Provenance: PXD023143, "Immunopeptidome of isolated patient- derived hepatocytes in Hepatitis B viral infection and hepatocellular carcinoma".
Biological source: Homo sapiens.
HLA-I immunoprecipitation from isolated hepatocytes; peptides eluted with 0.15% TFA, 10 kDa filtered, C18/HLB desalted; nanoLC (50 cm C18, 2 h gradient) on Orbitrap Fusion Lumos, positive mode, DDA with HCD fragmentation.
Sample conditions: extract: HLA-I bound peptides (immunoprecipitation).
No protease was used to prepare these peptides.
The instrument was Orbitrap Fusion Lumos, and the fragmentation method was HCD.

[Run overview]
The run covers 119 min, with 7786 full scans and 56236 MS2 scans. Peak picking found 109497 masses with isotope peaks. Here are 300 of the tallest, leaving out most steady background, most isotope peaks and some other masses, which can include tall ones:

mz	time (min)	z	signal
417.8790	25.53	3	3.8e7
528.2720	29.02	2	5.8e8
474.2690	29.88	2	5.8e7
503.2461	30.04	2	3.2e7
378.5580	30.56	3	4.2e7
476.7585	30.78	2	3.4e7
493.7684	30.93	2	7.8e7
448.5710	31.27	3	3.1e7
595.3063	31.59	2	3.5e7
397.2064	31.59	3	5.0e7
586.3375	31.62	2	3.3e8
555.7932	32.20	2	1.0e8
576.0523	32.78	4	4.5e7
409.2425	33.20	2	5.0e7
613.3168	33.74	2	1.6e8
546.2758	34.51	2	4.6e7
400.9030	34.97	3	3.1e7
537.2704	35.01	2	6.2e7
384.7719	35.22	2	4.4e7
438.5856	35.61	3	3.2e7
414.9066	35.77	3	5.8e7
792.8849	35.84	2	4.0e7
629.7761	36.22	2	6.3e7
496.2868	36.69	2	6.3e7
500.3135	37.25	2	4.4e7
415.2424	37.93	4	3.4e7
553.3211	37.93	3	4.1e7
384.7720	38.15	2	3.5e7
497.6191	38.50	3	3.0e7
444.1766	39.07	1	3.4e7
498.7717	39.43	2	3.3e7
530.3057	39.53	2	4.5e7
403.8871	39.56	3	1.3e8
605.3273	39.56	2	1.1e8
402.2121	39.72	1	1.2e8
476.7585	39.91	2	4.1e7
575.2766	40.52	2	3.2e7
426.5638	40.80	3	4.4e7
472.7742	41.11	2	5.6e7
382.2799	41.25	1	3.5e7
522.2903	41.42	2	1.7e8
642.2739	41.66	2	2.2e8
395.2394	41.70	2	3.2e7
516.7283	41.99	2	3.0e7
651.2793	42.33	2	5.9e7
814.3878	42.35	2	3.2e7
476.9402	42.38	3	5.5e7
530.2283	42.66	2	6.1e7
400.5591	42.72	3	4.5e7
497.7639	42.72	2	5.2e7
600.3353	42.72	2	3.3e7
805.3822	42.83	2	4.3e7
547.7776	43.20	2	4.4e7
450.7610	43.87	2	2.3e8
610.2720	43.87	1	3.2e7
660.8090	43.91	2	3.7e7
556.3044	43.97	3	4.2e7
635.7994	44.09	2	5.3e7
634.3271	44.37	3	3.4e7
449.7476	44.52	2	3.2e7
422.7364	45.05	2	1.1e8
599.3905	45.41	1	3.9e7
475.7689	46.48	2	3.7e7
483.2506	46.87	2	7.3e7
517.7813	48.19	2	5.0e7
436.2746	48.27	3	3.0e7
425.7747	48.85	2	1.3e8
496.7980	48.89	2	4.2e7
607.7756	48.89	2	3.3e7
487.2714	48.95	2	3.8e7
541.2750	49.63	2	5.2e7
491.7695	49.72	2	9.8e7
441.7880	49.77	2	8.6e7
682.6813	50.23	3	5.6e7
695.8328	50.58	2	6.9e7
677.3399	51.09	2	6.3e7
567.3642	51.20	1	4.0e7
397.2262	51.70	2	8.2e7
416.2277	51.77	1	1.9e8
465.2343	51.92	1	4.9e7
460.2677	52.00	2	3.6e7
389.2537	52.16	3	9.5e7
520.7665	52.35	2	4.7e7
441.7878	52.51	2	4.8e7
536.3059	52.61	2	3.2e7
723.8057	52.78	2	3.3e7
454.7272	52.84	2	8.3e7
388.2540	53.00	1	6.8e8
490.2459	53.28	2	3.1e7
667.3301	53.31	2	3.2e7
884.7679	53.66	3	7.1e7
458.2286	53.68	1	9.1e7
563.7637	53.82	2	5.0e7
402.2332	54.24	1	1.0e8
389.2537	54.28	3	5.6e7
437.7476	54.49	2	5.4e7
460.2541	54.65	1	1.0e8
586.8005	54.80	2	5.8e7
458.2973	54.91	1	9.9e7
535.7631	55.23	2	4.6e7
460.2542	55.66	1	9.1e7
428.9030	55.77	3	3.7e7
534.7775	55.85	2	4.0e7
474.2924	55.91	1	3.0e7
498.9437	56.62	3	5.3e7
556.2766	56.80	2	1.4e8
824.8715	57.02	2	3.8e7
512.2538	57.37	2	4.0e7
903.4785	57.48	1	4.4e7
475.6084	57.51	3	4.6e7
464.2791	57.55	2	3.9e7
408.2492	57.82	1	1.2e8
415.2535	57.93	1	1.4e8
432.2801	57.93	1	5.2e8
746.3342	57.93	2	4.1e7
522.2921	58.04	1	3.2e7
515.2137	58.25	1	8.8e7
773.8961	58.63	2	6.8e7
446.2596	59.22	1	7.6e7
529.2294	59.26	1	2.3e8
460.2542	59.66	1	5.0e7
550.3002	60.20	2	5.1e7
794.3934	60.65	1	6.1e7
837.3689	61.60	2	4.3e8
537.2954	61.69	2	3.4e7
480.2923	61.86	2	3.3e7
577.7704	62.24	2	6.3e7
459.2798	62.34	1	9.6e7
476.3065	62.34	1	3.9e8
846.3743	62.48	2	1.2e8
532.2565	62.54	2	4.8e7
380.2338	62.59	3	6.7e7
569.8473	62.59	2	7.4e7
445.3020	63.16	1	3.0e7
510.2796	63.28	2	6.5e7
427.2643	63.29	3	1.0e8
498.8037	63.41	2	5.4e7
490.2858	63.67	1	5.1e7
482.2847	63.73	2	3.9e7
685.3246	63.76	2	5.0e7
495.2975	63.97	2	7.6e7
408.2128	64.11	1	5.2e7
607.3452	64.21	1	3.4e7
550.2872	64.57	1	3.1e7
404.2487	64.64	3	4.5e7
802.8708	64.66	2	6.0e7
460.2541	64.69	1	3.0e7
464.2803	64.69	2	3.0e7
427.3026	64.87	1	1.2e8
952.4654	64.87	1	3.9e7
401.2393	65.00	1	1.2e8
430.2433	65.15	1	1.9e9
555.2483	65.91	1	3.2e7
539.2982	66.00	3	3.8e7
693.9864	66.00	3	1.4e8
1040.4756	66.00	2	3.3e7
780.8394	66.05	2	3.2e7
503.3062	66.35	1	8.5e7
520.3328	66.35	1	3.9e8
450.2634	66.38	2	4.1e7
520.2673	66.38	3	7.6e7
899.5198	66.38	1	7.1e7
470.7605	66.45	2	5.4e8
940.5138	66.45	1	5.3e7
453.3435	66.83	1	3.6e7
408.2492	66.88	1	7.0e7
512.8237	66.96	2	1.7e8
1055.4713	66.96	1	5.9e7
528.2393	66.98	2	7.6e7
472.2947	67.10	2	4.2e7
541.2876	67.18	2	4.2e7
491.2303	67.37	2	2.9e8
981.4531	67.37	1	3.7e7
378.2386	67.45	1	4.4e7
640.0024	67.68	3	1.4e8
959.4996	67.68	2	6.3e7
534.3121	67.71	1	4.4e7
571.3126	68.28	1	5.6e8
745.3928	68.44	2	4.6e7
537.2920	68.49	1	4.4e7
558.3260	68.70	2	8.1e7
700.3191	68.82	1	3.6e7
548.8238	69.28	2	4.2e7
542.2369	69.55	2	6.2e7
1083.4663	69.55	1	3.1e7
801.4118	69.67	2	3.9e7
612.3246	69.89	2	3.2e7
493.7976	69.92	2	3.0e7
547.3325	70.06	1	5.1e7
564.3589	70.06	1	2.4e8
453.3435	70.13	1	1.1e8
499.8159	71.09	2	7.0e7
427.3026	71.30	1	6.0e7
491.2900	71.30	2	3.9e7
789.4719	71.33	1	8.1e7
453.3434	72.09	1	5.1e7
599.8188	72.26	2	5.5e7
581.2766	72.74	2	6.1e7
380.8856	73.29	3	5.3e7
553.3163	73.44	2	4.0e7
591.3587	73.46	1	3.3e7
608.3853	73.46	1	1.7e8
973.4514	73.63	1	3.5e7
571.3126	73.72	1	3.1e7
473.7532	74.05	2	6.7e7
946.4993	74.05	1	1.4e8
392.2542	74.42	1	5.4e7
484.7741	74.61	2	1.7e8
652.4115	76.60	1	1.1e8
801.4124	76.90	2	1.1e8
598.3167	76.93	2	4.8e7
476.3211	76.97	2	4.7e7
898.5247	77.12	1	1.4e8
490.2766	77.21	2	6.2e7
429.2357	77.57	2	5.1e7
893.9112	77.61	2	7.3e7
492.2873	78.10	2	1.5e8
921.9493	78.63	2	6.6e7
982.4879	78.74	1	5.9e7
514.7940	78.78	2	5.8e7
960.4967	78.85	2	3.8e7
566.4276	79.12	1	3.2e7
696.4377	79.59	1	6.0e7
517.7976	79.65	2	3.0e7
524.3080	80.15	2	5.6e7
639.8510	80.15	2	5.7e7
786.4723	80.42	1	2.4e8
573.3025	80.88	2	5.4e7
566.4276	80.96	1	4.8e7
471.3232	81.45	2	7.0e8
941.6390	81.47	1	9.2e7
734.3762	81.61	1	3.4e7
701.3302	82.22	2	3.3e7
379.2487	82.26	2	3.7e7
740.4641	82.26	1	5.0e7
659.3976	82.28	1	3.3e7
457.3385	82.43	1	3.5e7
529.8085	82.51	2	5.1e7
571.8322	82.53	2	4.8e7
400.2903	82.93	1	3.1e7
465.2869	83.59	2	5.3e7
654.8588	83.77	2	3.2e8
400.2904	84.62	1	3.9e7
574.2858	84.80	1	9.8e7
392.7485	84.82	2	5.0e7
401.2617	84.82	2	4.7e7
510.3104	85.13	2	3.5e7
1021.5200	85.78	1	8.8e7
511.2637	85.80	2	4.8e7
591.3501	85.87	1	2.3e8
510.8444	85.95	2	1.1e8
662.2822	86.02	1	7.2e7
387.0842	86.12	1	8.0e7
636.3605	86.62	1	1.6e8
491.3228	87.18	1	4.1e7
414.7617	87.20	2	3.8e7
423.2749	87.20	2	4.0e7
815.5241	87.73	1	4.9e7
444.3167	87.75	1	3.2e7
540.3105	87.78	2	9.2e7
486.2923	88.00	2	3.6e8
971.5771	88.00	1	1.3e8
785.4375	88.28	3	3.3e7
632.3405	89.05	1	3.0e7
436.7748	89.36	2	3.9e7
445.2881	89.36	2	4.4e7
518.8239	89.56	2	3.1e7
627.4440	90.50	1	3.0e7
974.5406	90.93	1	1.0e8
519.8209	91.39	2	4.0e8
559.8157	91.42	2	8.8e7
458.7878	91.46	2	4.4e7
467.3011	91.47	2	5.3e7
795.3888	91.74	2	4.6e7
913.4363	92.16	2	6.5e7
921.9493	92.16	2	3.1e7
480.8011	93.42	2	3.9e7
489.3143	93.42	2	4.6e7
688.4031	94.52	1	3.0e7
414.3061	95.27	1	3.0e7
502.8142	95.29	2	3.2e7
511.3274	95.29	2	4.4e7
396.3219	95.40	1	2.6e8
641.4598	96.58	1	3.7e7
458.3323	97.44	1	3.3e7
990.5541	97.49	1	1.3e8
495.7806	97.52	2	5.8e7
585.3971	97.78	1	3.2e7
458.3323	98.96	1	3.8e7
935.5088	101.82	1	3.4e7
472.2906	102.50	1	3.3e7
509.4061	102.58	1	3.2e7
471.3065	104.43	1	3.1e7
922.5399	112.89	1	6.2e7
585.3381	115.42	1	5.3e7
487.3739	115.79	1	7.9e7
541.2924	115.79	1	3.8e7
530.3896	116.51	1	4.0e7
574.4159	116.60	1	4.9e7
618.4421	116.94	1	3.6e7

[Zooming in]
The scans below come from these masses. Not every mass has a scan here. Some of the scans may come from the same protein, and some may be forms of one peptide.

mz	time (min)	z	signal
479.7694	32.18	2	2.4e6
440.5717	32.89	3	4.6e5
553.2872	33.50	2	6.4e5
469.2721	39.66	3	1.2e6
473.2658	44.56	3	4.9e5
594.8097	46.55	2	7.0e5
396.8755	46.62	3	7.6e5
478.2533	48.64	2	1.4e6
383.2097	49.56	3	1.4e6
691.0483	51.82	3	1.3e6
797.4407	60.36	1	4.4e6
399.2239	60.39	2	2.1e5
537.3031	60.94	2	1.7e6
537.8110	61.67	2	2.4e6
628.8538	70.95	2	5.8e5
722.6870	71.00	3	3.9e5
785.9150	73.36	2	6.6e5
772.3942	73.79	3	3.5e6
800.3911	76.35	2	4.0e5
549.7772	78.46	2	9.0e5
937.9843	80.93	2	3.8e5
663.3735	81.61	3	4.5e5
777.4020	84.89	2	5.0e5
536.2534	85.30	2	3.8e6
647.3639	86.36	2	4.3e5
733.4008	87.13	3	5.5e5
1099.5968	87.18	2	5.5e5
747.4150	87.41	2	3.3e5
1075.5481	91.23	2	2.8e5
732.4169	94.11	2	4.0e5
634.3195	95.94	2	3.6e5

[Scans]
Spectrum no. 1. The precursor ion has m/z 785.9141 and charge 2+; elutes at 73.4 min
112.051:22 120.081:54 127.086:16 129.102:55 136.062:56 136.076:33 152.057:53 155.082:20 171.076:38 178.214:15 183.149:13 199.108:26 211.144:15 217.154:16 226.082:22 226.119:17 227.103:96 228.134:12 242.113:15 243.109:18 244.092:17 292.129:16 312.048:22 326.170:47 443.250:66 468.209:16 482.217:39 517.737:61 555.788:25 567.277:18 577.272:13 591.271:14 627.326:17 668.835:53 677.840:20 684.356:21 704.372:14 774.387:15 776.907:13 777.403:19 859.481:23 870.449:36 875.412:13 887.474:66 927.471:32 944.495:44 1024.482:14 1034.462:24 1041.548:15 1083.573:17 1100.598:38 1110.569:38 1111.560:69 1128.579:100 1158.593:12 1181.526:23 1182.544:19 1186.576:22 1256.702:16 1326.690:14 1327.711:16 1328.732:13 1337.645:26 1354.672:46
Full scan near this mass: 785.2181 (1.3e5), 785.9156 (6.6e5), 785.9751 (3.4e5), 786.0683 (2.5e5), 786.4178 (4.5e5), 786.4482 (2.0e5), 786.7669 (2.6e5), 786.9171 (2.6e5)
Candidate peptides:
1. QDAGVRFIGPSPEVV - 99%
Ions assigned: b11 (1128.579), internal PE (227.103), b11-NH3 (1111.560), y4 (443.250), b8 (887.474), F immonium (120.081), b13-H2O++ (668.835), internal PEV (326.170), b13 (1354.672), b9 (944.495), b11-H2O (1110.569), b8-NH3 (870.449), b9-NH3 (927.471), internal PE-CO (199.108), b13-NH3 (1337.645), b11-H2O++ (555.788), a8 (859.481), b2-H2O (226.082), y7 (684.356), internal GP (155.082), b13++ (677.840), p-NH3++ (777.403), b2 (244.092), y10-NH3 (1083.573), b6 (627.326), internal GP-CO (127.086), y2 (217.154), y12 (1256.702), internal GPS (242.113), b10 (1041.548), b7 (774.387), p-H2O++ (776.907), internal AGV (228.134)

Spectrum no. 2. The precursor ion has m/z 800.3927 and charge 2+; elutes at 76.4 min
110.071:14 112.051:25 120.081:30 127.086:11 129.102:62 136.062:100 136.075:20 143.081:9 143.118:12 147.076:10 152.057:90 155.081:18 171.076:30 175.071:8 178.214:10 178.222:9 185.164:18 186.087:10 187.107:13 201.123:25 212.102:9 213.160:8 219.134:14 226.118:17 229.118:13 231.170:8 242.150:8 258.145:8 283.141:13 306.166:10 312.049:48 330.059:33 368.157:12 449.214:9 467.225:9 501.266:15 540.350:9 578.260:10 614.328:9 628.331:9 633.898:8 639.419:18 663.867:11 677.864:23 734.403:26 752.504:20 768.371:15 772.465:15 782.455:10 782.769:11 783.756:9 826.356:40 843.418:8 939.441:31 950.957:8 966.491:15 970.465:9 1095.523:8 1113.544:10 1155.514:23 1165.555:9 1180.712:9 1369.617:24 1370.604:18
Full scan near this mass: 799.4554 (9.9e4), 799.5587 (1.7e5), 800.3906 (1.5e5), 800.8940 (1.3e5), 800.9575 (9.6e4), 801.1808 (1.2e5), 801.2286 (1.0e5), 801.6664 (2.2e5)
Candidate peptides:
1. EHTVTEEITDVDLV - 90%
Ions assigned: b7 (826.356), b8 (939.441), b12 (1369.617), b10 (1155.514), H immonium (110.071), b3 (368.157), b10++ (578.260), b4 (467.225), b4-H2O (449.214), y2-H2O (213.160), y2 (231.170)

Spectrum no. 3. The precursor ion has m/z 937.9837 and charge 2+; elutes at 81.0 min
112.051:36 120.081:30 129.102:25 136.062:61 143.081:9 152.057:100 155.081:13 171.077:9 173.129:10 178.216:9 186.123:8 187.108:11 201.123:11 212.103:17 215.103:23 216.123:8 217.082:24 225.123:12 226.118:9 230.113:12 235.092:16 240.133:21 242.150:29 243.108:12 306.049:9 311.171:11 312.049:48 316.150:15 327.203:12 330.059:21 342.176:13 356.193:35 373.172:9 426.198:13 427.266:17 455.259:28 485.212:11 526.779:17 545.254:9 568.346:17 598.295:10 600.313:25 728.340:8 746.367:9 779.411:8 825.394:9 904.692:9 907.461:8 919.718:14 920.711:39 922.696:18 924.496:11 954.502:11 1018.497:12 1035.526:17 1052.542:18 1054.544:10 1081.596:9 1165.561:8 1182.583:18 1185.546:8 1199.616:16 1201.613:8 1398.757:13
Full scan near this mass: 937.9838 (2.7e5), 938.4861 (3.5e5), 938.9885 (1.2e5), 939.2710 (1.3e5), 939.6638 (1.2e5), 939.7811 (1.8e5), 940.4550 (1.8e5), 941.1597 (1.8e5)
Candidate peptides:
1. LQNVLNNQQFLAGTVDT - 99%
Ions assigned: b3 (356.193), F immonium (120.081), b2 (242.150), b4 (455.259), y2-H2O (217.082), b9 (1052.542), b10-NH3 (1182.583), internal AGT-H2O (212.103), b5 (568.346), b9-NH3 (1035.526), a4 (427.266), b10 (1199.616), y2 (235.092), y3-H2O (316.150), internal QNV (342.176), internal AGT (230.113), b2-NH3 (225.123), internal NVL (327.203), b8 (924.496), internal NNQQ (485.212), internal GTVD (373.172), y6-H2O (545.254), b8-NH3 (907.461), b7-NH3 (779.411)

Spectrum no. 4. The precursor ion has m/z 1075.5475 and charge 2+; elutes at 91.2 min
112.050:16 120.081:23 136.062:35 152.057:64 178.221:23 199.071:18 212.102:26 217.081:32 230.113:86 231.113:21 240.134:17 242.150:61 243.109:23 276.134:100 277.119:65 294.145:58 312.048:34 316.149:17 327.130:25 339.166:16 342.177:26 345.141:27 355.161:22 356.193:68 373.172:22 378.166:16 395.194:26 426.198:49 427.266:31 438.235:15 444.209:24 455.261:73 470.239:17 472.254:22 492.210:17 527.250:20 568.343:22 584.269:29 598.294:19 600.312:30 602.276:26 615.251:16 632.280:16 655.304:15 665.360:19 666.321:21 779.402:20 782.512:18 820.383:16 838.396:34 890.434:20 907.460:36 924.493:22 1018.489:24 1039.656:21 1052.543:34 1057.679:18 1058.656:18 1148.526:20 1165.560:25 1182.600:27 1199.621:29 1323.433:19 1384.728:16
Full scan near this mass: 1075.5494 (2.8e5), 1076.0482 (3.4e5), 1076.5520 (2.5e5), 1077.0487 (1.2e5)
Relative to scan 3, this peptide measures about 275.13 Da heavier. Shared peaks include that scan's b2, b3, b4, b5, b8, b9 and b10.
Candidate peptides:
1. LQNVLNNQQFLAGTVDTQF - 99%
Ions assigned: y2-H2O (276.134), internal AGT (230.113), b4 (455.261), b3 (356.193), y2-NH3 (277.119), b2 (242.150), y2 (294.145), b8-NH3 (907.460), y8 (838.396), b9 (1052.543), a4 (427.266), b10 (1199.621), b10-NH3 (1182.600), internal DTQ (345.141), internal QNV (342.177), y3 (395.194), internal AGT-H2O (212.102), internal DTQ-H2O (327.130), internal VDTQ (444.209), F immonium (120.081), b5 (568.343), internal GTVD (373.172), b8 (924.493), b7-NH3 (779.402), b6-NH3 (665.360), y4-H2O (492.210), internal TVD (316.149), internal LNNQ (470.239), y8-H2O (820.383), b3-NH3 (339.166), y3-NH3 (378.166), b4-NH3 (438.235)

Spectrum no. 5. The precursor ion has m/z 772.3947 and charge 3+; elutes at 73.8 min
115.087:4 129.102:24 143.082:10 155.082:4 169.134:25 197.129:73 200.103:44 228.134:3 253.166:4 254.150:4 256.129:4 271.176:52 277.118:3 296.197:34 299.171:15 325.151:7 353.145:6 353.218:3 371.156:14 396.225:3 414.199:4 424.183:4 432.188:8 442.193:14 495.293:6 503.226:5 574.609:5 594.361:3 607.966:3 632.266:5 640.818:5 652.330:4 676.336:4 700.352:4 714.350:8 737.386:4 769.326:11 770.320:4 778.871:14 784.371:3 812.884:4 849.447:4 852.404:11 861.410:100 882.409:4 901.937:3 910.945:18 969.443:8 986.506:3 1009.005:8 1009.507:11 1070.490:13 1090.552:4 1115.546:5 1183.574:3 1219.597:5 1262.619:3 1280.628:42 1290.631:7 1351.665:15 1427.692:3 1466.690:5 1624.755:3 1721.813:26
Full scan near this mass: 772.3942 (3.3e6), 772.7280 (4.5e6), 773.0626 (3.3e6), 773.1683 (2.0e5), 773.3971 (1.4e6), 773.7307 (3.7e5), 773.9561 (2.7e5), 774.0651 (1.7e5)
Candidate peptides:
1. AAGVPVVPGTDAPITSLHEAHEF - 99%
Ions assigned: y16++ (861.410), internal VP (197.129), a4 (271.176), b3 (200.103), y11 (1280.628), internal VPV (296.197), y16 (1721.813), internal VP-CO (169.134), y17++ (910.945), b4 (299.171), y12 (1351.665), internal PGTD (371.156), internal PGTDA (442.193), y9 (1070.490), y19++ M+1 (1009.507), y6 (769.326), y16-H2O++ (852.404), b2 (143.082), y19++ (1009.005), y8 (969.443), y3 (432.188), b6 (495.293), y5 (632.266), y4 (503.226), y11++ (640.818), y13 (1466.690), internal PGT (256.129), y15++ (812.884), internal PG (155.082), y7 (882.409), internal GVP (254.150), a2 (115.087), y12++ (676.336), y15 (1624.755), y10 (1183.574), b5 (396.225), y2-H2O (277.118), internal AGV (228.134), y11-H2O (1262.619), internal GVPV (353.218), y17-H2O++ (901.937), y14++ (784.371), b7 (594.361)

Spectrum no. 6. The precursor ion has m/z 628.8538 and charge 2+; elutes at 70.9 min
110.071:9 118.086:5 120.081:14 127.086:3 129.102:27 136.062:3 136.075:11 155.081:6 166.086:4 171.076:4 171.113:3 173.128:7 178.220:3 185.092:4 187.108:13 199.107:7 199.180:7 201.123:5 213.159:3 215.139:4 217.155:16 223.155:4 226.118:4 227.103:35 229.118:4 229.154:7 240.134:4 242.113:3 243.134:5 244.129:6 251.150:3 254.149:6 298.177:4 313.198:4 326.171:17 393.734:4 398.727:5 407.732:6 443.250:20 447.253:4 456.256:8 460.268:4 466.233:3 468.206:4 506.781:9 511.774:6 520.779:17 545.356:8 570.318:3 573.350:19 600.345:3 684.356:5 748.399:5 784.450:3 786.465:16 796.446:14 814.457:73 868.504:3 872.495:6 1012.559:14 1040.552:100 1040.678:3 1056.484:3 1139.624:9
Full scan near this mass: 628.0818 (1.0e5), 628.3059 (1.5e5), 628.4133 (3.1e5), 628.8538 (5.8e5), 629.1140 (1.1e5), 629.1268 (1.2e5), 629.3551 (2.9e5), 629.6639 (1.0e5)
Relative to scan 1, this peptide measures about 314.12 Da lighter. The peaks in common include that scan's y2, y4 and y7. Shifted by that mass: that scan's b6 to 313.198 (b3 here), b7 to 460.268 (b4 here), b8 to 573.350 (b5 here), b11 to 814.457 (b8 here), b13 to 1040.552 (b10 here).
Candidate peptides:
1. GVRFIGPSPEVV - 99%
Ions assigned: b10 (1040.552), b8 (814.457), internal PE (227.103), a2 (129.102), y4 (443.250), b5 (573.350), internal PEV (326.171), b10++ (520.779), y2 (217.155), a8 (786.465), a10 (1012.559), b8-H2O (796.446), F immonium (120.081), b11 (1139.624), b9++ (456.256), a5 (545.356), internal PE-CO (199.107), b8++ (407.732), internal GP (155.081), b10-H2O++ (511.774), internal EV-CO (201.123), y1 (118.086), b8-H2O++ (398.727), y7 (684.356), internal EV (229.118), b4 (460.268), b3 (313.198), b9-H2O++ (447.253), internal PS (185.092), internal GPS (242.113), internal GP-CO (127.086), internal IG (171.113), y11++ (600.345), b11++ (570.318)

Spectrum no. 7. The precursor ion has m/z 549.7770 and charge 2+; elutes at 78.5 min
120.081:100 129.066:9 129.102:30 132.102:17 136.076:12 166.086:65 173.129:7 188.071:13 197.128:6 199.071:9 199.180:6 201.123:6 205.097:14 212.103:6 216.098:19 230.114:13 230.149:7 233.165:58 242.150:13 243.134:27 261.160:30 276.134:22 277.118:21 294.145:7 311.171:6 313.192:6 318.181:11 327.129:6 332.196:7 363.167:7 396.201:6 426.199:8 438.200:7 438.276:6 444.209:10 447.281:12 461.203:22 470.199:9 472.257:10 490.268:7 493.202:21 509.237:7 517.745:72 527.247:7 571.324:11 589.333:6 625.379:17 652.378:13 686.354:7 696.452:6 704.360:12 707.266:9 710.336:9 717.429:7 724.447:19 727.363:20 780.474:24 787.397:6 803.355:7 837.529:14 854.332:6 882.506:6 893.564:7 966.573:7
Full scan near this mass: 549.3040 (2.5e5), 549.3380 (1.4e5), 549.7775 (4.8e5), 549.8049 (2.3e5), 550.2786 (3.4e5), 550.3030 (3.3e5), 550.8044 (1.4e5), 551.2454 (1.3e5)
Candidate peptides:
1. FLAGTVDTQF - 99%
Ions assigned: F immonium (120.081), y1 (166.086), a2 (233.165), b2 (261.160), y2-H2O (276.134), y2-NH3 (277.118), internal AGT (230.114), internal LAG (242.150), b7 (704.360), b6-H2O (571.324), internal VDTQ (444.209), b5-H2O (472.257), y6 (710.336), b5 (490.268), y2 (294.145), b7-H2O (686.354), b3 (332.196), b8-H2O (787.397), internal AGT-H2O (212.103), b6 (589.333)

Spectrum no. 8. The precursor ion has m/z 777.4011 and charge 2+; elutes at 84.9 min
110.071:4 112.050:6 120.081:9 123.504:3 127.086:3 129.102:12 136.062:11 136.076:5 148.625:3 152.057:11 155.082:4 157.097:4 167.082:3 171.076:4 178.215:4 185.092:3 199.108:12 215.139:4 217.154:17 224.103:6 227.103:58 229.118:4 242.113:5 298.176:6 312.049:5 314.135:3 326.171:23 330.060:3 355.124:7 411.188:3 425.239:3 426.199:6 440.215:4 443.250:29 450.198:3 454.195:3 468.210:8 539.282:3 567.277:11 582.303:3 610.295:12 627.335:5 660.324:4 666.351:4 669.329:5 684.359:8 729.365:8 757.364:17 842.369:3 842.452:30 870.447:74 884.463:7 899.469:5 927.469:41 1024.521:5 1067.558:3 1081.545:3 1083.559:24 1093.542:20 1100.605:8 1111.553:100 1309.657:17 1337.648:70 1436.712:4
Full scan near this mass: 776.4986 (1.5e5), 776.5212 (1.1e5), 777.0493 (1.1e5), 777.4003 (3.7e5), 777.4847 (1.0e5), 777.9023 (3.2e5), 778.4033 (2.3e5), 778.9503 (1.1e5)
Relative to scan 1, the neutral mass is about 17.03 Da lighter. Shared peaks include scan 1's y2, y4 and y7. Moved by the same mass: that scan's b6 to 610.295, b7 to 757.364, b8 to 870.447, b9 to 927.469, b10 to 1024.521.
Candidate peptides:
1. (-17.03)-QDAGVRFIGPSPEVV - 99%
Ions assigned: b11 (1111.553), b8 (870.447), b13 (1337.648), internal PE (227.103), b9 (927.469), a8 (842.452), y4 (443.250), a11 (1083.559), internal PEV (326.171), b11-H2O (1093.542), y2 (217.154), b7 (757.364), a13 (1309.657), internal PE-CO (199.108), internal GV-CO (129.102), b6 (610.295), F immonium (120.081), y7 (684.359), y10 (1100.605), a7 (729.365), b4 (355.124), internal GPS-H2O (224.103), a5 (426.199), b13++ (669.329), b10 (1024.521), internal GPS (242.113), y6 (627.335), a9 (899.469), internal GP (155.082), y7-H2O (666.351), b14 (1436.712), internal GV (157.097), b13-H2O++ (660.324), internal EV (229.118), internal PS-H2O (167.082), a6 (582.303), internal SPE (314.135), internal PS (185.092), internal PSPE (411.188), y4-H2O (425.239), b5 (454.195), internal GP-CO (127.086)

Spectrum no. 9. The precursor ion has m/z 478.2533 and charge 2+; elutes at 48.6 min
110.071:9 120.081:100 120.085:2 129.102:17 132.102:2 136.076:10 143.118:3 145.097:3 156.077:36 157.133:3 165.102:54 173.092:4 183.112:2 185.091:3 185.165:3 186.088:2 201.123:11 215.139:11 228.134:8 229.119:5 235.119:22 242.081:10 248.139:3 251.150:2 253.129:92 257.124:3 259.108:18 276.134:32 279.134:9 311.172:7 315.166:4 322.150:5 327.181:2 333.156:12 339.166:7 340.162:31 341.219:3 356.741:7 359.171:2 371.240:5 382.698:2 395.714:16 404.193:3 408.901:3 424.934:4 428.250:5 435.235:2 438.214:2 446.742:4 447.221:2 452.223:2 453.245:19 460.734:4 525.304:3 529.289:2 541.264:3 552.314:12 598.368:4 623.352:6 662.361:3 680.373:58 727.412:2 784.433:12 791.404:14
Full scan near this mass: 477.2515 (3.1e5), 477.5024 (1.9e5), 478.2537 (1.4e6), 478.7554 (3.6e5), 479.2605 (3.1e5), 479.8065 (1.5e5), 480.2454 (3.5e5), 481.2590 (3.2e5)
Candidate peptides:
1. FQGAVISPH - 99%
Ions assigned: F immonium (120.081), y2 (253.129), y7 (680.373), y1 (156.077), b2 (276.134), y3 (340.162), y2-H2O (235.119), y4 (453.245), b2-NH3 (259.108), y8-H2O++ (395.714), y8-NH3 (791.404), y5 (552.314), b3 (333.156), internal IS (201.123), H immonium (110.071), internal GAV (228.134), y6 (623.352), y3-H2O (322.150), y7-H2O (662.361), internal QGA (257.124), b4 (404.193), internal GAVI (341.219), a2 (248.139), internal SP (185.091), internal QG (186.088), y4-H2O (435.235), internal IS-H2O (183.112)

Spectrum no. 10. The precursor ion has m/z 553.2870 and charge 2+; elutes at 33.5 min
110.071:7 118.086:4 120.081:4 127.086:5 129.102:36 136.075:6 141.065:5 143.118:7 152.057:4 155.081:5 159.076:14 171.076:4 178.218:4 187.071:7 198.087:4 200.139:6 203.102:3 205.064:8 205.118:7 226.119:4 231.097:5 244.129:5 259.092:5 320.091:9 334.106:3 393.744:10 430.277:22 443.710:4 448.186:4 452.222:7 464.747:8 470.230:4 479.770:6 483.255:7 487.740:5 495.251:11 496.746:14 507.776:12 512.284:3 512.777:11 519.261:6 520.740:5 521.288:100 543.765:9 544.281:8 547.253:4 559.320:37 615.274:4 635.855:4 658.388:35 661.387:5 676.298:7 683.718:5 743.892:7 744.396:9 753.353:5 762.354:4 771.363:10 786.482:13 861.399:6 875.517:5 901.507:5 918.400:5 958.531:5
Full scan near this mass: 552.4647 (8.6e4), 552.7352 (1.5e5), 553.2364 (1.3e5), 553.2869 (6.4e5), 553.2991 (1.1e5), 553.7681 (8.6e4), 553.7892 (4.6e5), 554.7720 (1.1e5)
Candidate peptides:
1. M(+15.99)GDKVEARAI - 99%
Ions assigned: p-CH4SO++ (521.288), y5 (559.320), y6 (658.388), y4 (430.277), y7 (786.482), y7++ (393.744), b3 (320.091), p-H2O++ (544.281), b2 (205.064), b5-CH4SO (483.255), b6 (676.298), b8++ (452.222), a5 (519.261), y9++ (479.770), y9 (958.531), b9++ (487.740), y8 (901.507), b2-CH4SO (141.065), b4 (448.186), b5 (547.253), b8-NH3++ (443.710)
Likely interfering peptide: DAM(+15.99)GVHTGDSV, charge 2, m/z 552.73; its peaks: y1 (118.086), b2 (187.071), y2 (205.118), b3 (334.106), y6 (615.274), y8 (771.363), y9 (918.400)

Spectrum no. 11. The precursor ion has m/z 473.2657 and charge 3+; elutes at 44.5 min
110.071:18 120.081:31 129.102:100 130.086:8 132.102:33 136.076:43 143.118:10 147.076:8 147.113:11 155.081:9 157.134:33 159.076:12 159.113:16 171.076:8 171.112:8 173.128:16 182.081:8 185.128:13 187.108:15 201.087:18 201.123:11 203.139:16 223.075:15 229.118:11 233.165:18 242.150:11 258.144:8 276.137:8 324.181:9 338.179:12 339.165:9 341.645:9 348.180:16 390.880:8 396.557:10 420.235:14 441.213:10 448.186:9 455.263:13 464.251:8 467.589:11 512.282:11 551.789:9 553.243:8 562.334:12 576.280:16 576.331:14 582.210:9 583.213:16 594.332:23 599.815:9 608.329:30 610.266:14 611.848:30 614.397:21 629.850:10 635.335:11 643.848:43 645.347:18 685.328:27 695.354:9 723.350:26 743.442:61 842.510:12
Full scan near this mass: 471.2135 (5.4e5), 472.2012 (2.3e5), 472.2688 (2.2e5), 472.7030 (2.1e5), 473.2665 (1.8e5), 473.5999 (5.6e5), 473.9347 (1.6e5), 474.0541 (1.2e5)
Candidate peptides:
1. KM(+15.99)GDKVEARAIAI - 99%
Ions assigned: y7 (743.442), b12++ (643.848), y1 (132.102), b11++ (608.329), y6 (614.397), y12++ (645.347), b5 (576.280), y2 (203.139), y2-H2O (185.128), y8 (842.510), b6++ (338.179), p-NH3+++ (467.589), b5-CH4SO (512.282), b12-NH3++ (635.335), b11-NH3++ (599.815), b4 (448.186), b10++ (551.789), b2 (276.137)

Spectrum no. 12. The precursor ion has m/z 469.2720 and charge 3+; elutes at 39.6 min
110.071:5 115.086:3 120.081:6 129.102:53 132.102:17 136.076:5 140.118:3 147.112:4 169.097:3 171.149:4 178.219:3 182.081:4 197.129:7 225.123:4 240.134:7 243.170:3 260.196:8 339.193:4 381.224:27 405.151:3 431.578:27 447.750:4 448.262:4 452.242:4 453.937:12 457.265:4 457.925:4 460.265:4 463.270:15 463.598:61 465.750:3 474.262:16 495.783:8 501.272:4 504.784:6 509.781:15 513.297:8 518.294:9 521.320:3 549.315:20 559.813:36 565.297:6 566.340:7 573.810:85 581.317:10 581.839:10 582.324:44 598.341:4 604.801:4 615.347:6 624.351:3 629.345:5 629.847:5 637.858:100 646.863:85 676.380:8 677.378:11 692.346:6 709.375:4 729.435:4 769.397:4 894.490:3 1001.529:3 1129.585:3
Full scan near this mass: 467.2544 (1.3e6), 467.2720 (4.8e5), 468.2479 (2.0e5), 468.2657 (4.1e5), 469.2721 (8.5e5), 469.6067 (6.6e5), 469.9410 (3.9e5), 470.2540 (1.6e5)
Candidate peptides:
1. (-17.03)-QLRPAQNRAQKL - 99%
Ions assigned: b11++ (637.858), b10++ (573.810), p-NH3+++ (463.598), b3 (381.224), b5 (549.315), y1 (132.102), b8++ (474.262), p-H2O+++ (463.270), b9++ (509.781), b6 (677.378), y9++ (513.297), y2 (260.196), a2 (197.129), y9-NH3++ (504.784), b10-NH3++ (565.297), b11-NH3++ M+1 (629.847), b11-NH3++ (629.345), y6 (729.435), b6++ (339.193), b9-NH3++ (501.272), b2 (225.123), b4-H2O (460.265), b10-NH3 (1129.585), y2-NH3 (243.170), internal PA (169.097), b9-NH3 (1001.529), a5 (521.320), b8-NH3++ (465.750)

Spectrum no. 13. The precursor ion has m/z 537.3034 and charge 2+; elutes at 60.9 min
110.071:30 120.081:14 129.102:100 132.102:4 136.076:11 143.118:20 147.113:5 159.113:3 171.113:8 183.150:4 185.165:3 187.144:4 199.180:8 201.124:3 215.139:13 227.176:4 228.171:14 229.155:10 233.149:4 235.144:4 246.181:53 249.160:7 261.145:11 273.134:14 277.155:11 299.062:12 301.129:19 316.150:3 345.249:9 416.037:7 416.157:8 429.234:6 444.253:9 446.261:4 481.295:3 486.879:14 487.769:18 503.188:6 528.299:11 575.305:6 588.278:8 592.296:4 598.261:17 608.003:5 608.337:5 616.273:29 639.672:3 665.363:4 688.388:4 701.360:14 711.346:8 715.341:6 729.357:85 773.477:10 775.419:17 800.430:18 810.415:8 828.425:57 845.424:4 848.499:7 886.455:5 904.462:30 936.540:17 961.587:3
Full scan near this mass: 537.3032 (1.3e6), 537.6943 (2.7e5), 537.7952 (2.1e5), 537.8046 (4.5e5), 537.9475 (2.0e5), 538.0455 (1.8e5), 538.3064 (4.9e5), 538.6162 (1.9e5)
Candidate peptides:
1. HYDSLLVKV - 99%
Ions assigned: b6 (729.357), b7 (828.425), y2 (246.181), H immonium (110.071), b5 (616.273), b2 (301.129), a7 (800.430), b5-H2O (598.261), y8 (936.540), y2-H2O (228.171), a6 (701.360), a2 (273.134), Y immonium (136.076), p-H2O++ (528.299), y7 (773.477), y2-NH3 (229.155), y3 (345.249), b6-H2O (711.346), b7-H2O (810.415), a5 (588.278), b3 (416.157), internal LL-CO (199.180), internal DSLL (429.234), b4 (503.188), internal LL (227.176), internal DSL (316.150), internal SL (201.124)
Likely interfering peptide: AVESIEDALK, charge 2, m/z 537.79; its peaks: y1 (147.113), b2 (171.113), y4 (446.261), y5 (575.305), y6 (688.388), y7 (775.419), y8 (904.462)

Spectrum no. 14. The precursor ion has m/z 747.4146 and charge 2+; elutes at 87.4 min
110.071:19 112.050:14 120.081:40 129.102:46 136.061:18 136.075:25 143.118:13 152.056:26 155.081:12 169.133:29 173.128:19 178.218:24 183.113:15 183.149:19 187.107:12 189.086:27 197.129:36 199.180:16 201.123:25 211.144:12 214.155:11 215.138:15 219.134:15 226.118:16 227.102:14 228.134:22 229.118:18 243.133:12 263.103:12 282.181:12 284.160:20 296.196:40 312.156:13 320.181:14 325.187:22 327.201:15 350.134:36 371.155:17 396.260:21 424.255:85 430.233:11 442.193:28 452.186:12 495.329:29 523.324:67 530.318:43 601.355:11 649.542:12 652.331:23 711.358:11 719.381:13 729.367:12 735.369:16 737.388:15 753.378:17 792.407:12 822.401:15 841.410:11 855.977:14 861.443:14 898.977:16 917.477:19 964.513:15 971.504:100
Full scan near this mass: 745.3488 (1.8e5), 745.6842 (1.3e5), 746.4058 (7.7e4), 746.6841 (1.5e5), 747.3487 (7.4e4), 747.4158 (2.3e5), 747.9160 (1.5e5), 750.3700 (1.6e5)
Candidate peptides:
1. AGVPVVPGTDAPITSL - 99%
Ions assigned: y10 (971.504), b5 (424.255), b6 (523.324), y5 (530.318), internal VPV (296.196), a6 (495.329), internal PGTDA (442.193), y2-H2O (201.123), b3 (228.134), b4 (325.187), a5 (396.260), internal PGTD (371.155), y2 (219.134), b11 (964.513), y3 (320.181), internal API (282.181), y6 (601.355)

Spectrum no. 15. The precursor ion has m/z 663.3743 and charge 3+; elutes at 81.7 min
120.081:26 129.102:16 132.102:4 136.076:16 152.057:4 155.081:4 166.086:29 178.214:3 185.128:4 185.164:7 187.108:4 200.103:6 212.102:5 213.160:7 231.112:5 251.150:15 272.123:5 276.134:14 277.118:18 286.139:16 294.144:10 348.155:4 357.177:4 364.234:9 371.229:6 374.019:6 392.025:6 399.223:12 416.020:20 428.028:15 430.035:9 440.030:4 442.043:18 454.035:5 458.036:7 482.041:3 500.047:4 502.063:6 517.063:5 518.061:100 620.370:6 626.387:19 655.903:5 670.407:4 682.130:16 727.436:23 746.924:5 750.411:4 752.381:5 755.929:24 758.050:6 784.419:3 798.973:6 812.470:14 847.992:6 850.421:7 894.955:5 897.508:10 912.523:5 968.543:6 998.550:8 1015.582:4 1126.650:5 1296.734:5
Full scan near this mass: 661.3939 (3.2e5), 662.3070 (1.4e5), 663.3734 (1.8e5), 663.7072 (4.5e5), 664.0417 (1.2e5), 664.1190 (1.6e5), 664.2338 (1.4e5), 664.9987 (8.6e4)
Candidate peptides:
1. GDLIKVTPSSKIVGDLAQF - 99%
Ions assigned: y1 (166.086), F immonium (120.081), b15++ (755.929), b7 (727.436), b6 (626.387), y2-NH3 (277.118), b3 (286.139), b16++ (812.470), y2-H2O (276.134), b4 (399.223), y2 (294.144), b10 (998.550), b17++ (847.992), a4 (371.229), b12++ (620.370), b11 (1126.650), internal PSS (272.123), b15-H2O++ (746.924), internal GDLA (357.177), y3-NH3 (348.155)

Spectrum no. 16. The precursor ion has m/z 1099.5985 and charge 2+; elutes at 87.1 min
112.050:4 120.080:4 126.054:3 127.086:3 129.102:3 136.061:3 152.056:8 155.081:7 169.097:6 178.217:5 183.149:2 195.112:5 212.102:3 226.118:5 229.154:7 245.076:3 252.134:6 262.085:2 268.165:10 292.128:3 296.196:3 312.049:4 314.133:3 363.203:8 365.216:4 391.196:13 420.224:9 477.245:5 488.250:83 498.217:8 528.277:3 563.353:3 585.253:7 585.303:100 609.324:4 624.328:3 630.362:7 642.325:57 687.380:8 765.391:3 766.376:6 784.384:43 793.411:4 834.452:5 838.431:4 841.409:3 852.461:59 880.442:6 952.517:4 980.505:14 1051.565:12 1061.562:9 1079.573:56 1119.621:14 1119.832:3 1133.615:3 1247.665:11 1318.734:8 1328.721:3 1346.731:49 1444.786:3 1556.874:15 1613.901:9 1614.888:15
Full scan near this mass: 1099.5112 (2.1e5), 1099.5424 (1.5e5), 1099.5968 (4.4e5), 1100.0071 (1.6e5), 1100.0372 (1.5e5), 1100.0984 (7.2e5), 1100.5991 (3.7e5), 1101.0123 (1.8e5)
Candidate peptides:
1. KASPSPTDPVVPAVPIGPPPAGF - 90%
Ions assigned: y6 (585.303), y5 (488.250), y9 (852.461), y7 (642.325), b11 (1079.573), b14 (1346.731), b8 (784.384), b16 (1556.874), b10 (980.505), y12 (1119.621), y4 (391.196), b13 (1247.665), internal VPA (268.165), b17 (1613.901), b11-H2O (1061.562), internal PPPAG (420.224), a14 (1318.734), internal PSPTD (498.217), internal PPPA (363.203), internal GP (155.081), internal GPP (252.134), internal PA (169.097), b8-H2O (766.376), internal PAG (226.118), internal PP (195.112), F immonium (120.080), internal PTDPVV (609.324), internal PAVP (365.216), internal GP-CO (127.086), internal PVV (296.196), b14-H2O (1328.721), internal PTD (314.133), internal PVVPAV (563.353)

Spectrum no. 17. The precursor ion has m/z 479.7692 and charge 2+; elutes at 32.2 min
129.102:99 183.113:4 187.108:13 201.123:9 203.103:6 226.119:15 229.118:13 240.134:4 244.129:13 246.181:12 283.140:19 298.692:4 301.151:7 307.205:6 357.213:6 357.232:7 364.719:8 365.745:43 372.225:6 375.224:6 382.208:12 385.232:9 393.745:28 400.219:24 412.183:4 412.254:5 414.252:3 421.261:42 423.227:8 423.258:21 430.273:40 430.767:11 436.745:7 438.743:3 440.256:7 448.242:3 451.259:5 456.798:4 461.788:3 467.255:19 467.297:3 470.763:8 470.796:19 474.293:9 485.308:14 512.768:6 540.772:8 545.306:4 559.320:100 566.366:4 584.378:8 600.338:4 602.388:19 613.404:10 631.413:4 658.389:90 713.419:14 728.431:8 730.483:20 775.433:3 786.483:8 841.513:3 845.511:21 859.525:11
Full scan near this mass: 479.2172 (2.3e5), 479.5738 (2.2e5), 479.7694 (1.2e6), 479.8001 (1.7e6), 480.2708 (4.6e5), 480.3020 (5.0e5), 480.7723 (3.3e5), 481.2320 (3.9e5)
Compared with scan 10, this peptide measures about 147.04 Da lighter. Recurring here: scan 10's y4, y5, y6, y7 and y7++. Shifted by that mass: scan 10's b4 to 301.151 (b3 here), b5 to 400.219 (b4 here).
Candidate peptides:
1. GDKVEARAI - 99%
Ions assigned: y5 (559.320), y6 (658.389), y4 (430.273), y7++ (393.745), b4 (400.219), b3-H2O (283.140), b4-H2O (382.208), y7-NH3++ (385.232), y7 (786.483), p-H2O++ (470.763), b3 (301.151), internal KVE (357.213), a4 (372.225), y8++ (451.259)

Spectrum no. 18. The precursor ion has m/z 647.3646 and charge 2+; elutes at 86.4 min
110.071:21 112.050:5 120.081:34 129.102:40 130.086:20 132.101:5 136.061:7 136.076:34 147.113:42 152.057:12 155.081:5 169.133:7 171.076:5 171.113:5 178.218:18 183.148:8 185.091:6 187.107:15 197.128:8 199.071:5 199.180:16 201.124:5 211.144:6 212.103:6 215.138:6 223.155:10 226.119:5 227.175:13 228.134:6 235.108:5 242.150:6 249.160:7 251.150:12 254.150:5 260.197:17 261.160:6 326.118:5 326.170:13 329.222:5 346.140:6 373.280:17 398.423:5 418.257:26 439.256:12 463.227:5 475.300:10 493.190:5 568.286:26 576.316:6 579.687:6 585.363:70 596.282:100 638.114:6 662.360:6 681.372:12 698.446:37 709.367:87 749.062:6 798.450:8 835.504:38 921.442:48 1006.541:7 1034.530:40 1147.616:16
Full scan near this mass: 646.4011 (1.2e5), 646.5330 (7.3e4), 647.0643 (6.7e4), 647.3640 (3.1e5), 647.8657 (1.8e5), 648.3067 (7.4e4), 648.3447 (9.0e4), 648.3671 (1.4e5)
Candidate peptides:
1. (-17.03)-QAYLHIPDIIK - 99%
Ions assigned: b5 (596.282), b6 (709.367), y5 (585.363), b8 (921.442), y1 (147.113), b9 (1034.530), y1-H2O (129.102), y7 (835.504), y6 (698.446), Y immonium (136.076), y7++ (418.257), a5 (568.286), H immonium (110.071), y1-NH3 (130.086), y3 (373.280), y2 (260.197), b10 (1147.616), internal II-CO (199.180), internal IPD (326.170), internal II (227.175), a6 (681.372), internal LH (251.150), internal IPDI (439.256), internal LH-CO (223.155), internal IP-CO (183.148), a9 (1006.541), b3 (346.140), internal IP (211.144), internal HIPD (463.227), internal AY (235.108), a2 (155.081)

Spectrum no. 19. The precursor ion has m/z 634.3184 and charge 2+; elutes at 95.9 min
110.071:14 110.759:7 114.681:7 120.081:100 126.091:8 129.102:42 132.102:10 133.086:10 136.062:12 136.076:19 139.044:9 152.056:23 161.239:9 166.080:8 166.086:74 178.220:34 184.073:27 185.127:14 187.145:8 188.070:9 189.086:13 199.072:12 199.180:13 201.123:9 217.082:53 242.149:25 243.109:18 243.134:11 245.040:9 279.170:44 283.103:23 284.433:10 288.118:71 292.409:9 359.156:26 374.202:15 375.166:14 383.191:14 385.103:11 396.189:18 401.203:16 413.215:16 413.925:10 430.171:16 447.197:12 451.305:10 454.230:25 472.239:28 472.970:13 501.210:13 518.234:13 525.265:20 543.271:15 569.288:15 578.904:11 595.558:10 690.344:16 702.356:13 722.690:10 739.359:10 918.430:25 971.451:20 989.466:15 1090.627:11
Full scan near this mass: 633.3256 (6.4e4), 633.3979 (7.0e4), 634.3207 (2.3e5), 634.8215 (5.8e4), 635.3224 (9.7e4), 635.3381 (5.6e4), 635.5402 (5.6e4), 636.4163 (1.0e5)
Candidate peptides:
1. SEALAAFGNGALF - 99%
Ions assigned: F immonium (120.081), y1 (166.086), b3 (288.118), b2 (217.082), y2 (279.170), b5 (472.239), b5-H2O (454.230), internal GAL (242.149), b10 (918.430), b11-H2O (971.451), b6-H2O (525.265), internal NGA (243.109), b7 (690.344), b4 (401.203), b6 (543.271), b11 (989.466), internal AL (185.127), b4-H2O (383.191), a2 (189.086), b2-H2O (199.072)

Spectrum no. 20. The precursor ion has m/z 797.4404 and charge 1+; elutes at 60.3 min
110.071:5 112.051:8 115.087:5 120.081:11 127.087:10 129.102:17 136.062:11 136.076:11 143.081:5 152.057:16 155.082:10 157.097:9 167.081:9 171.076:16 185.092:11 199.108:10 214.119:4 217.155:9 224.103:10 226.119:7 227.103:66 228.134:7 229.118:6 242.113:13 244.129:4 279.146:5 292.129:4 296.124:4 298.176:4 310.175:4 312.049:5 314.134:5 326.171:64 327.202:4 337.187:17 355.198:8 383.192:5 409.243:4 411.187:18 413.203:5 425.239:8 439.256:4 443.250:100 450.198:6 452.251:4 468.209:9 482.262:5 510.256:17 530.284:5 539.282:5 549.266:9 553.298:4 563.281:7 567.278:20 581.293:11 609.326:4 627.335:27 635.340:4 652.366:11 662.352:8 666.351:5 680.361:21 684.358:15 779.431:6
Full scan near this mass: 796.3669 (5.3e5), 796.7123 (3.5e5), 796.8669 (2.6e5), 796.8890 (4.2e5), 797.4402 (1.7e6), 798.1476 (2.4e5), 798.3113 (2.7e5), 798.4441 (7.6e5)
Compared with scan 6, this peptide measures about 459.26 Da lighter. Shared peaks include that scan's y2, y4 and y7. Moved by the same mass: that scan's b8 to 355.198 (b4 here), b10 to 581.293 (b6 here), b11 to 680.361 (b7 here).
Candidate peptides:
1. IGPSPEVV - 99%
Ions assigned: y4 (443.250), internal PEV (326.171), y6 (627.335), b7 (680.361), internal PSPE (411.187), b4-H2O (337.187), internal PSPEV (510.256), y7 (684.358), internal GPS (242.113), b6 (581.293), a7 (652.366), internal GPS-H2O (224.103), y2 (217.155), y4-H2O (425.239), b7-H2O (662.352), b4 (355.198), b6-H2O (563.281), p-H2O (779.431), internal SPEV (413.203), internal SPE (314.134), y5 (530.284), y7-H2O (666.351), a4 (327.202), internal SPE-H2O (296.124), b5 (452.251), y6-H2O (609.326), a6 (553.298)

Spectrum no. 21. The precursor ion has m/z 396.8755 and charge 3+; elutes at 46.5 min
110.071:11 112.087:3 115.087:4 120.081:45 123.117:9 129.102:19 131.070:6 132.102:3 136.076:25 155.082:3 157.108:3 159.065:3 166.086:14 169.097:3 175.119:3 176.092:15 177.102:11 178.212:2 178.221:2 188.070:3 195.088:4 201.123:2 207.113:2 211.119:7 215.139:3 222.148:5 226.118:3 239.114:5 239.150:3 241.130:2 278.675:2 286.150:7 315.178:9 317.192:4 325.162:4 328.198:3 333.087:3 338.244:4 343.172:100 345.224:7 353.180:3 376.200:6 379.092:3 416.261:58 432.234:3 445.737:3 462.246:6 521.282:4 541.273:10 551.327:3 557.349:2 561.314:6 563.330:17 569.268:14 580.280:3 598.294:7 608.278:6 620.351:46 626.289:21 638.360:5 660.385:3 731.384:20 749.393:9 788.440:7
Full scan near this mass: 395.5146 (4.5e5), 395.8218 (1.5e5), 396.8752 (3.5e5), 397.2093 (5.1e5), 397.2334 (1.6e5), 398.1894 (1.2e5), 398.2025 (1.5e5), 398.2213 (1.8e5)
Candidate peptides:
1. REGPEGFARAV - 99%
Ions assigned: b3 (343.172), y4 (416.261), y6 (620.351), F immonium (120.081), b6 (626.289), y7-H2O (731.384), y5 (563.330), b5 (569.268), a5 (541.273), a3 (315.178), y7 (749.393), y3 (345.224), a6 (598.294), b2 (286.150), b6-H2O (608.278), b3-H2O (325.162), R-NH3 immonium (112.087), internal GP (155.082), internal GFAR (432.234), y3-NH3 (328.198)

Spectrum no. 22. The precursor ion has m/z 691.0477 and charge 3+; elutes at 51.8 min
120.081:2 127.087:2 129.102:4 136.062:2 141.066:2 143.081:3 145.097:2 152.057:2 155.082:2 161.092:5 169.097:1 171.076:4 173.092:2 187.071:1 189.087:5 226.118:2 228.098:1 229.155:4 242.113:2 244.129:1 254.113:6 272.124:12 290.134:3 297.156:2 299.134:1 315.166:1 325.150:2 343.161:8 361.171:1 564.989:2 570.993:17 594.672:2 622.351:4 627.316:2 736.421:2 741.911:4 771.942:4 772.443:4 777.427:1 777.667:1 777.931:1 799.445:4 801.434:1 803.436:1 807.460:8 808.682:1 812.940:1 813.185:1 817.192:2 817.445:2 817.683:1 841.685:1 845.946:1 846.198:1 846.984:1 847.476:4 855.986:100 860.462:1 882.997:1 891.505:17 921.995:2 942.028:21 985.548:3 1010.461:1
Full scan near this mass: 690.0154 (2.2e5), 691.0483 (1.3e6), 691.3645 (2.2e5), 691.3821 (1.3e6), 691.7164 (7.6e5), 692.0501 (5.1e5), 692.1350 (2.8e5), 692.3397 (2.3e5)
Candidate peptides:
1. TSTAPAASPNVRRLEYKPI - 90%
Ions assigned: y15++ (855.986), y17++ (942.028), y16++ (891.505), b3-H2O (272.124), y14++ (807.460), b4-H2O (343.161), a2 (161.092), b2 (189.087), b2-H2O (171.076), y2 (229.155), y15-NH3++ (847.476), y13++ M+1 (772.443), y13++ (771.942), y18++ (985.548), b3 (290.134), internal AA (143.081), b17++ (921.995), internal TA-H2O (155.082), y12++ (736.421), y16+++ (594.672), internal TA-CO (145.097), internal TA (173.092), y15-H2O++ (846.984), b4 (361.171), internal AP (169.097), y16-NH3++ (882.997), internal SPN (299.134)

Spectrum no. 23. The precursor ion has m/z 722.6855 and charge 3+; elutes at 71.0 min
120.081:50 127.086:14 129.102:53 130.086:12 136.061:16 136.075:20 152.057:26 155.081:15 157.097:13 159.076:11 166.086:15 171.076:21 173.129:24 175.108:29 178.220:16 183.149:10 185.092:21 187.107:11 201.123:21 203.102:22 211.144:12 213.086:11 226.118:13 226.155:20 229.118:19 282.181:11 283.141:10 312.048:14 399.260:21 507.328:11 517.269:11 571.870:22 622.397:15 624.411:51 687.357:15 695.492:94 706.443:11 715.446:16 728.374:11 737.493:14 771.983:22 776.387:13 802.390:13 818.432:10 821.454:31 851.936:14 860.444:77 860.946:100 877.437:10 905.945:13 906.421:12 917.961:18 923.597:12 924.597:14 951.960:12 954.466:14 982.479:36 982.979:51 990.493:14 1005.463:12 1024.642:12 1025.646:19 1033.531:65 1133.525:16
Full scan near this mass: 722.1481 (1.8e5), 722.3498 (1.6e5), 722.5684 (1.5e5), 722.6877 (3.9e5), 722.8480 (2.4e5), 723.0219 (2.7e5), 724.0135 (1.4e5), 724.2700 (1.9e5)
Candidate peptides:
1. TTEDPARSFQPDTGRIEVF - 90%
Ions assigned: y15++ M+1 (860.946), y15++ (860.444), y9 (1033.531), y17++ M+1 (982.979), F immonium (120.081), y17++ (982.479), y7 (821.454), a2 (175.108), b2 (203.102), b2-H2O (185.092), y16++ (917.961), b10 (1133.525), internal PARSFQ (687.357), y1 (166.086), y15-NH3++ (851.936), b9 (1005.463), y9++ (517.269)

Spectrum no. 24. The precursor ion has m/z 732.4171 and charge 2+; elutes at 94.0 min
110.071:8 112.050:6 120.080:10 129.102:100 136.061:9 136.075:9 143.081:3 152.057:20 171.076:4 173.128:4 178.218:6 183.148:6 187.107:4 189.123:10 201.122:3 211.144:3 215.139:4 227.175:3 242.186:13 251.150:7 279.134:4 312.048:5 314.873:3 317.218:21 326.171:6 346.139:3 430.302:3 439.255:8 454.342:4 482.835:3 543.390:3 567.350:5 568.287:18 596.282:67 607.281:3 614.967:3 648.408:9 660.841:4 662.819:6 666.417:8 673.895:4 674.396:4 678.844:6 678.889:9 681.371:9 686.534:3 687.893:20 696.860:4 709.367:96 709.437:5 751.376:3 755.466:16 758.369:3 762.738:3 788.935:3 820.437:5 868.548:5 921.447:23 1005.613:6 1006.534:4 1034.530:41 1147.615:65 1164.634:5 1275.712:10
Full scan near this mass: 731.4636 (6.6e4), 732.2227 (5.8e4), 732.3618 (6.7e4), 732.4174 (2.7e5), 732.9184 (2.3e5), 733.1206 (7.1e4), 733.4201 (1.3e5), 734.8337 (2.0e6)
Relative to scan 18, this peptide measures about 170.11 Da heavier. Recurring here: that scan's b3, b5, b6, b8, b9 and b10. Shifted by that mass: scan 18's y1 to 317.218 (y3 here), y2 to 430.302 (y4 here), y3 to 543.390 (y5 here), y5 to 755.466 (y7 here), y6 to 868.548 (y8 here).
Candidate peptides:
1. (-17.03)-QAYLHIPDIIKVA - 99%
Ions assigned: b6 (709.367), b5 (596.282), b10 (1147.615), b9 (1034.530), b8 (921.447), y3 (317.218), b12++ (687.893), a5 (568.287), y7 (755.466), internal IK (242.186), b11 (1275.712), y2 (189.123), b12-H2O++ (678.889), Y immonium (136.075), a6 (681.371), internal PDIIKV (666.417), H immonium (110.071), internal IPDI (439.255), internal LH (251.150), internal IP-CO (183.148), y9 (1005.613), internal IPD (326.171), internal PDIIK (567.350), y8 (868.548), a9 (1006.534), internal IIKV (454.342), internal II (227.175), internal IP (211.144), y4 (430.302), b3 (346.139), y5 (543.390)

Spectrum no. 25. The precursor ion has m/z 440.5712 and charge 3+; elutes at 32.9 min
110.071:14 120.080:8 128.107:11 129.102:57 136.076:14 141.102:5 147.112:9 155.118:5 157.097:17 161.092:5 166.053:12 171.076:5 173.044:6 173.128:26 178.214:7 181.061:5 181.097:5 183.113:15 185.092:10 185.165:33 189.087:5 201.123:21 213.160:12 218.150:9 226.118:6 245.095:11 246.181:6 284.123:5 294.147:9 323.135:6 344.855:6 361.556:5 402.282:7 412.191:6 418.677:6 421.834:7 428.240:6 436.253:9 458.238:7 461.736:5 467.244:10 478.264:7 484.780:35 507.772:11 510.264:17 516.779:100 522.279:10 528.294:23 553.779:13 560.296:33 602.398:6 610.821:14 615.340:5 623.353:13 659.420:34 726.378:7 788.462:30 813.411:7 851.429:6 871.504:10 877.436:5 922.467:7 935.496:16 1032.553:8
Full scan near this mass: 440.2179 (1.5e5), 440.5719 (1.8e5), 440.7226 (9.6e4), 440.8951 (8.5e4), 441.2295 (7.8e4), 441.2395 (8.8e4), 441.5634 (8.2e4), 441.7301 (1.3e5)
Candidate peptides:
1. VTSPM(+15.99)EGTVRKV - 99%
Ions assigned: y9++ (516.779), y9-CH4SO++ (484.780), y6 (659.420), y10++ (560.296), y7 (788.462), a2 (173.128), y10-CH4SO++ (528.294), b2 (201.123), y8 (935.496), b2-H2O (183.113), y11++ (610.821), y9-H2O++ (507.772), y8-CH4SO (871.504), y9 (1032.553), y3 (402.282), y2 (246.181), y9+++ (344.855), y5 (602.398)

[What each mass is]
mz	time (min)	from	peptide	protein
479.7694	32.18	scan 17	GDKVEARAI	PC
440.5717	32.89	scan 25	VTSPM(+15.99)EGTVRKV	PC
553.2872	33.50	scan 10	M(+15.99)GDKVEARAI	PC
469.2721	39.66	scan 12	(-17.03)-QLRPAQNRAQKL	PC
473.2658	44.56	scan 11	KM(+15.99)GDKVEARAIAI	PC
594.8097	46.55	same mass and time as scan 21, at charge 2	REGPEGFARAV	PC
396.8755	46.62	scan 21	REGPEGFARAV	PC
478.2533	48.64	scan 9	FQGAVISPH	PC
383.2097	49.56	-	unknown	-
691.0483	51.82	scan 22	TSTAPAASPNVRRLEYKPI	PC
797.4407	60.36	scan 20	IGPSPEVV	PC
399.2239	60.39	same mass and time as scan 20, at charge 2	IGPSPEVV	PC
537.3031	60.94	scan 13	HYDSLLVKV	PC
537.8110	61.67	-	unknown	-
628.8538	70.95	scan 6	GVRFIGPSPEVV	PC
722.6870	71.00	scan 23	TTEDPARSFQPDTGRIEVF	PC
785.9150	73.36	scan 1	QDAGVRFIGPSPEVV	PC
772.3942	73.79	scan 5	AAGVPVVPGTDAPITSLHEAHEF	PC
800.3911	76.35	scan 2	EHTVTEEITDVDLV	PC
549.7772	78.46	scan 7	FLAGTVDTQF	PC
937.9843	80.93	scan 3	LQNVLNNQQFLAGTVDT	PC
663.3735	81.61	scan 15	GDLIKVTPSSKIVGDLAQF	PC
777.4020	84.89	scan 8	(-17.03)-QDAGVRFIGPSPEVV	PC
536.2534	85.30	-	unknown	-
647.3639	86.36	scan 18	(-17.03)-QAYLHIPDIIK	PC
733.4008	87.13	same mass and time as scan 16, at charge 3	KASPSPTDPVVPAVPIGPPPAGF	PC
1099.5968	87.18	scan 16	KASPSPTDPVVPAVPIGPPPAGF	PC
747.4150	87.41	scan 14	AGVPVVPGTDAPITSL	PC
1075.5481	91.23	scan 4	LQNVLNNQQFLAGTVDTQF	PC
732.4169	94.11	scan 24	(-17.03)-QAYLHIPDIIKVA	PC
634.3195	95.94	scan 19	SEALAAFGNGALF	PC

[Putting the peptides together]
- Scans 1, 2, 3, 4, 5, 6, 7, 8, 9, 10, 11, 12, 13, 14, 15, 16, 17, 18, 19, 20, 21, 22, 23, 24 and 25: 24 peptides of Pyruvate carboxylase, mitochondrial (PC, P11498). These scans cover residues 19-37, 94-106, 132-146, 148-183, 222-234, 332-345, 379-397, 413-429, 462-480, 489-500, 519-541, 547-557, 902-920 and 1149-1160 of its 1178 residues.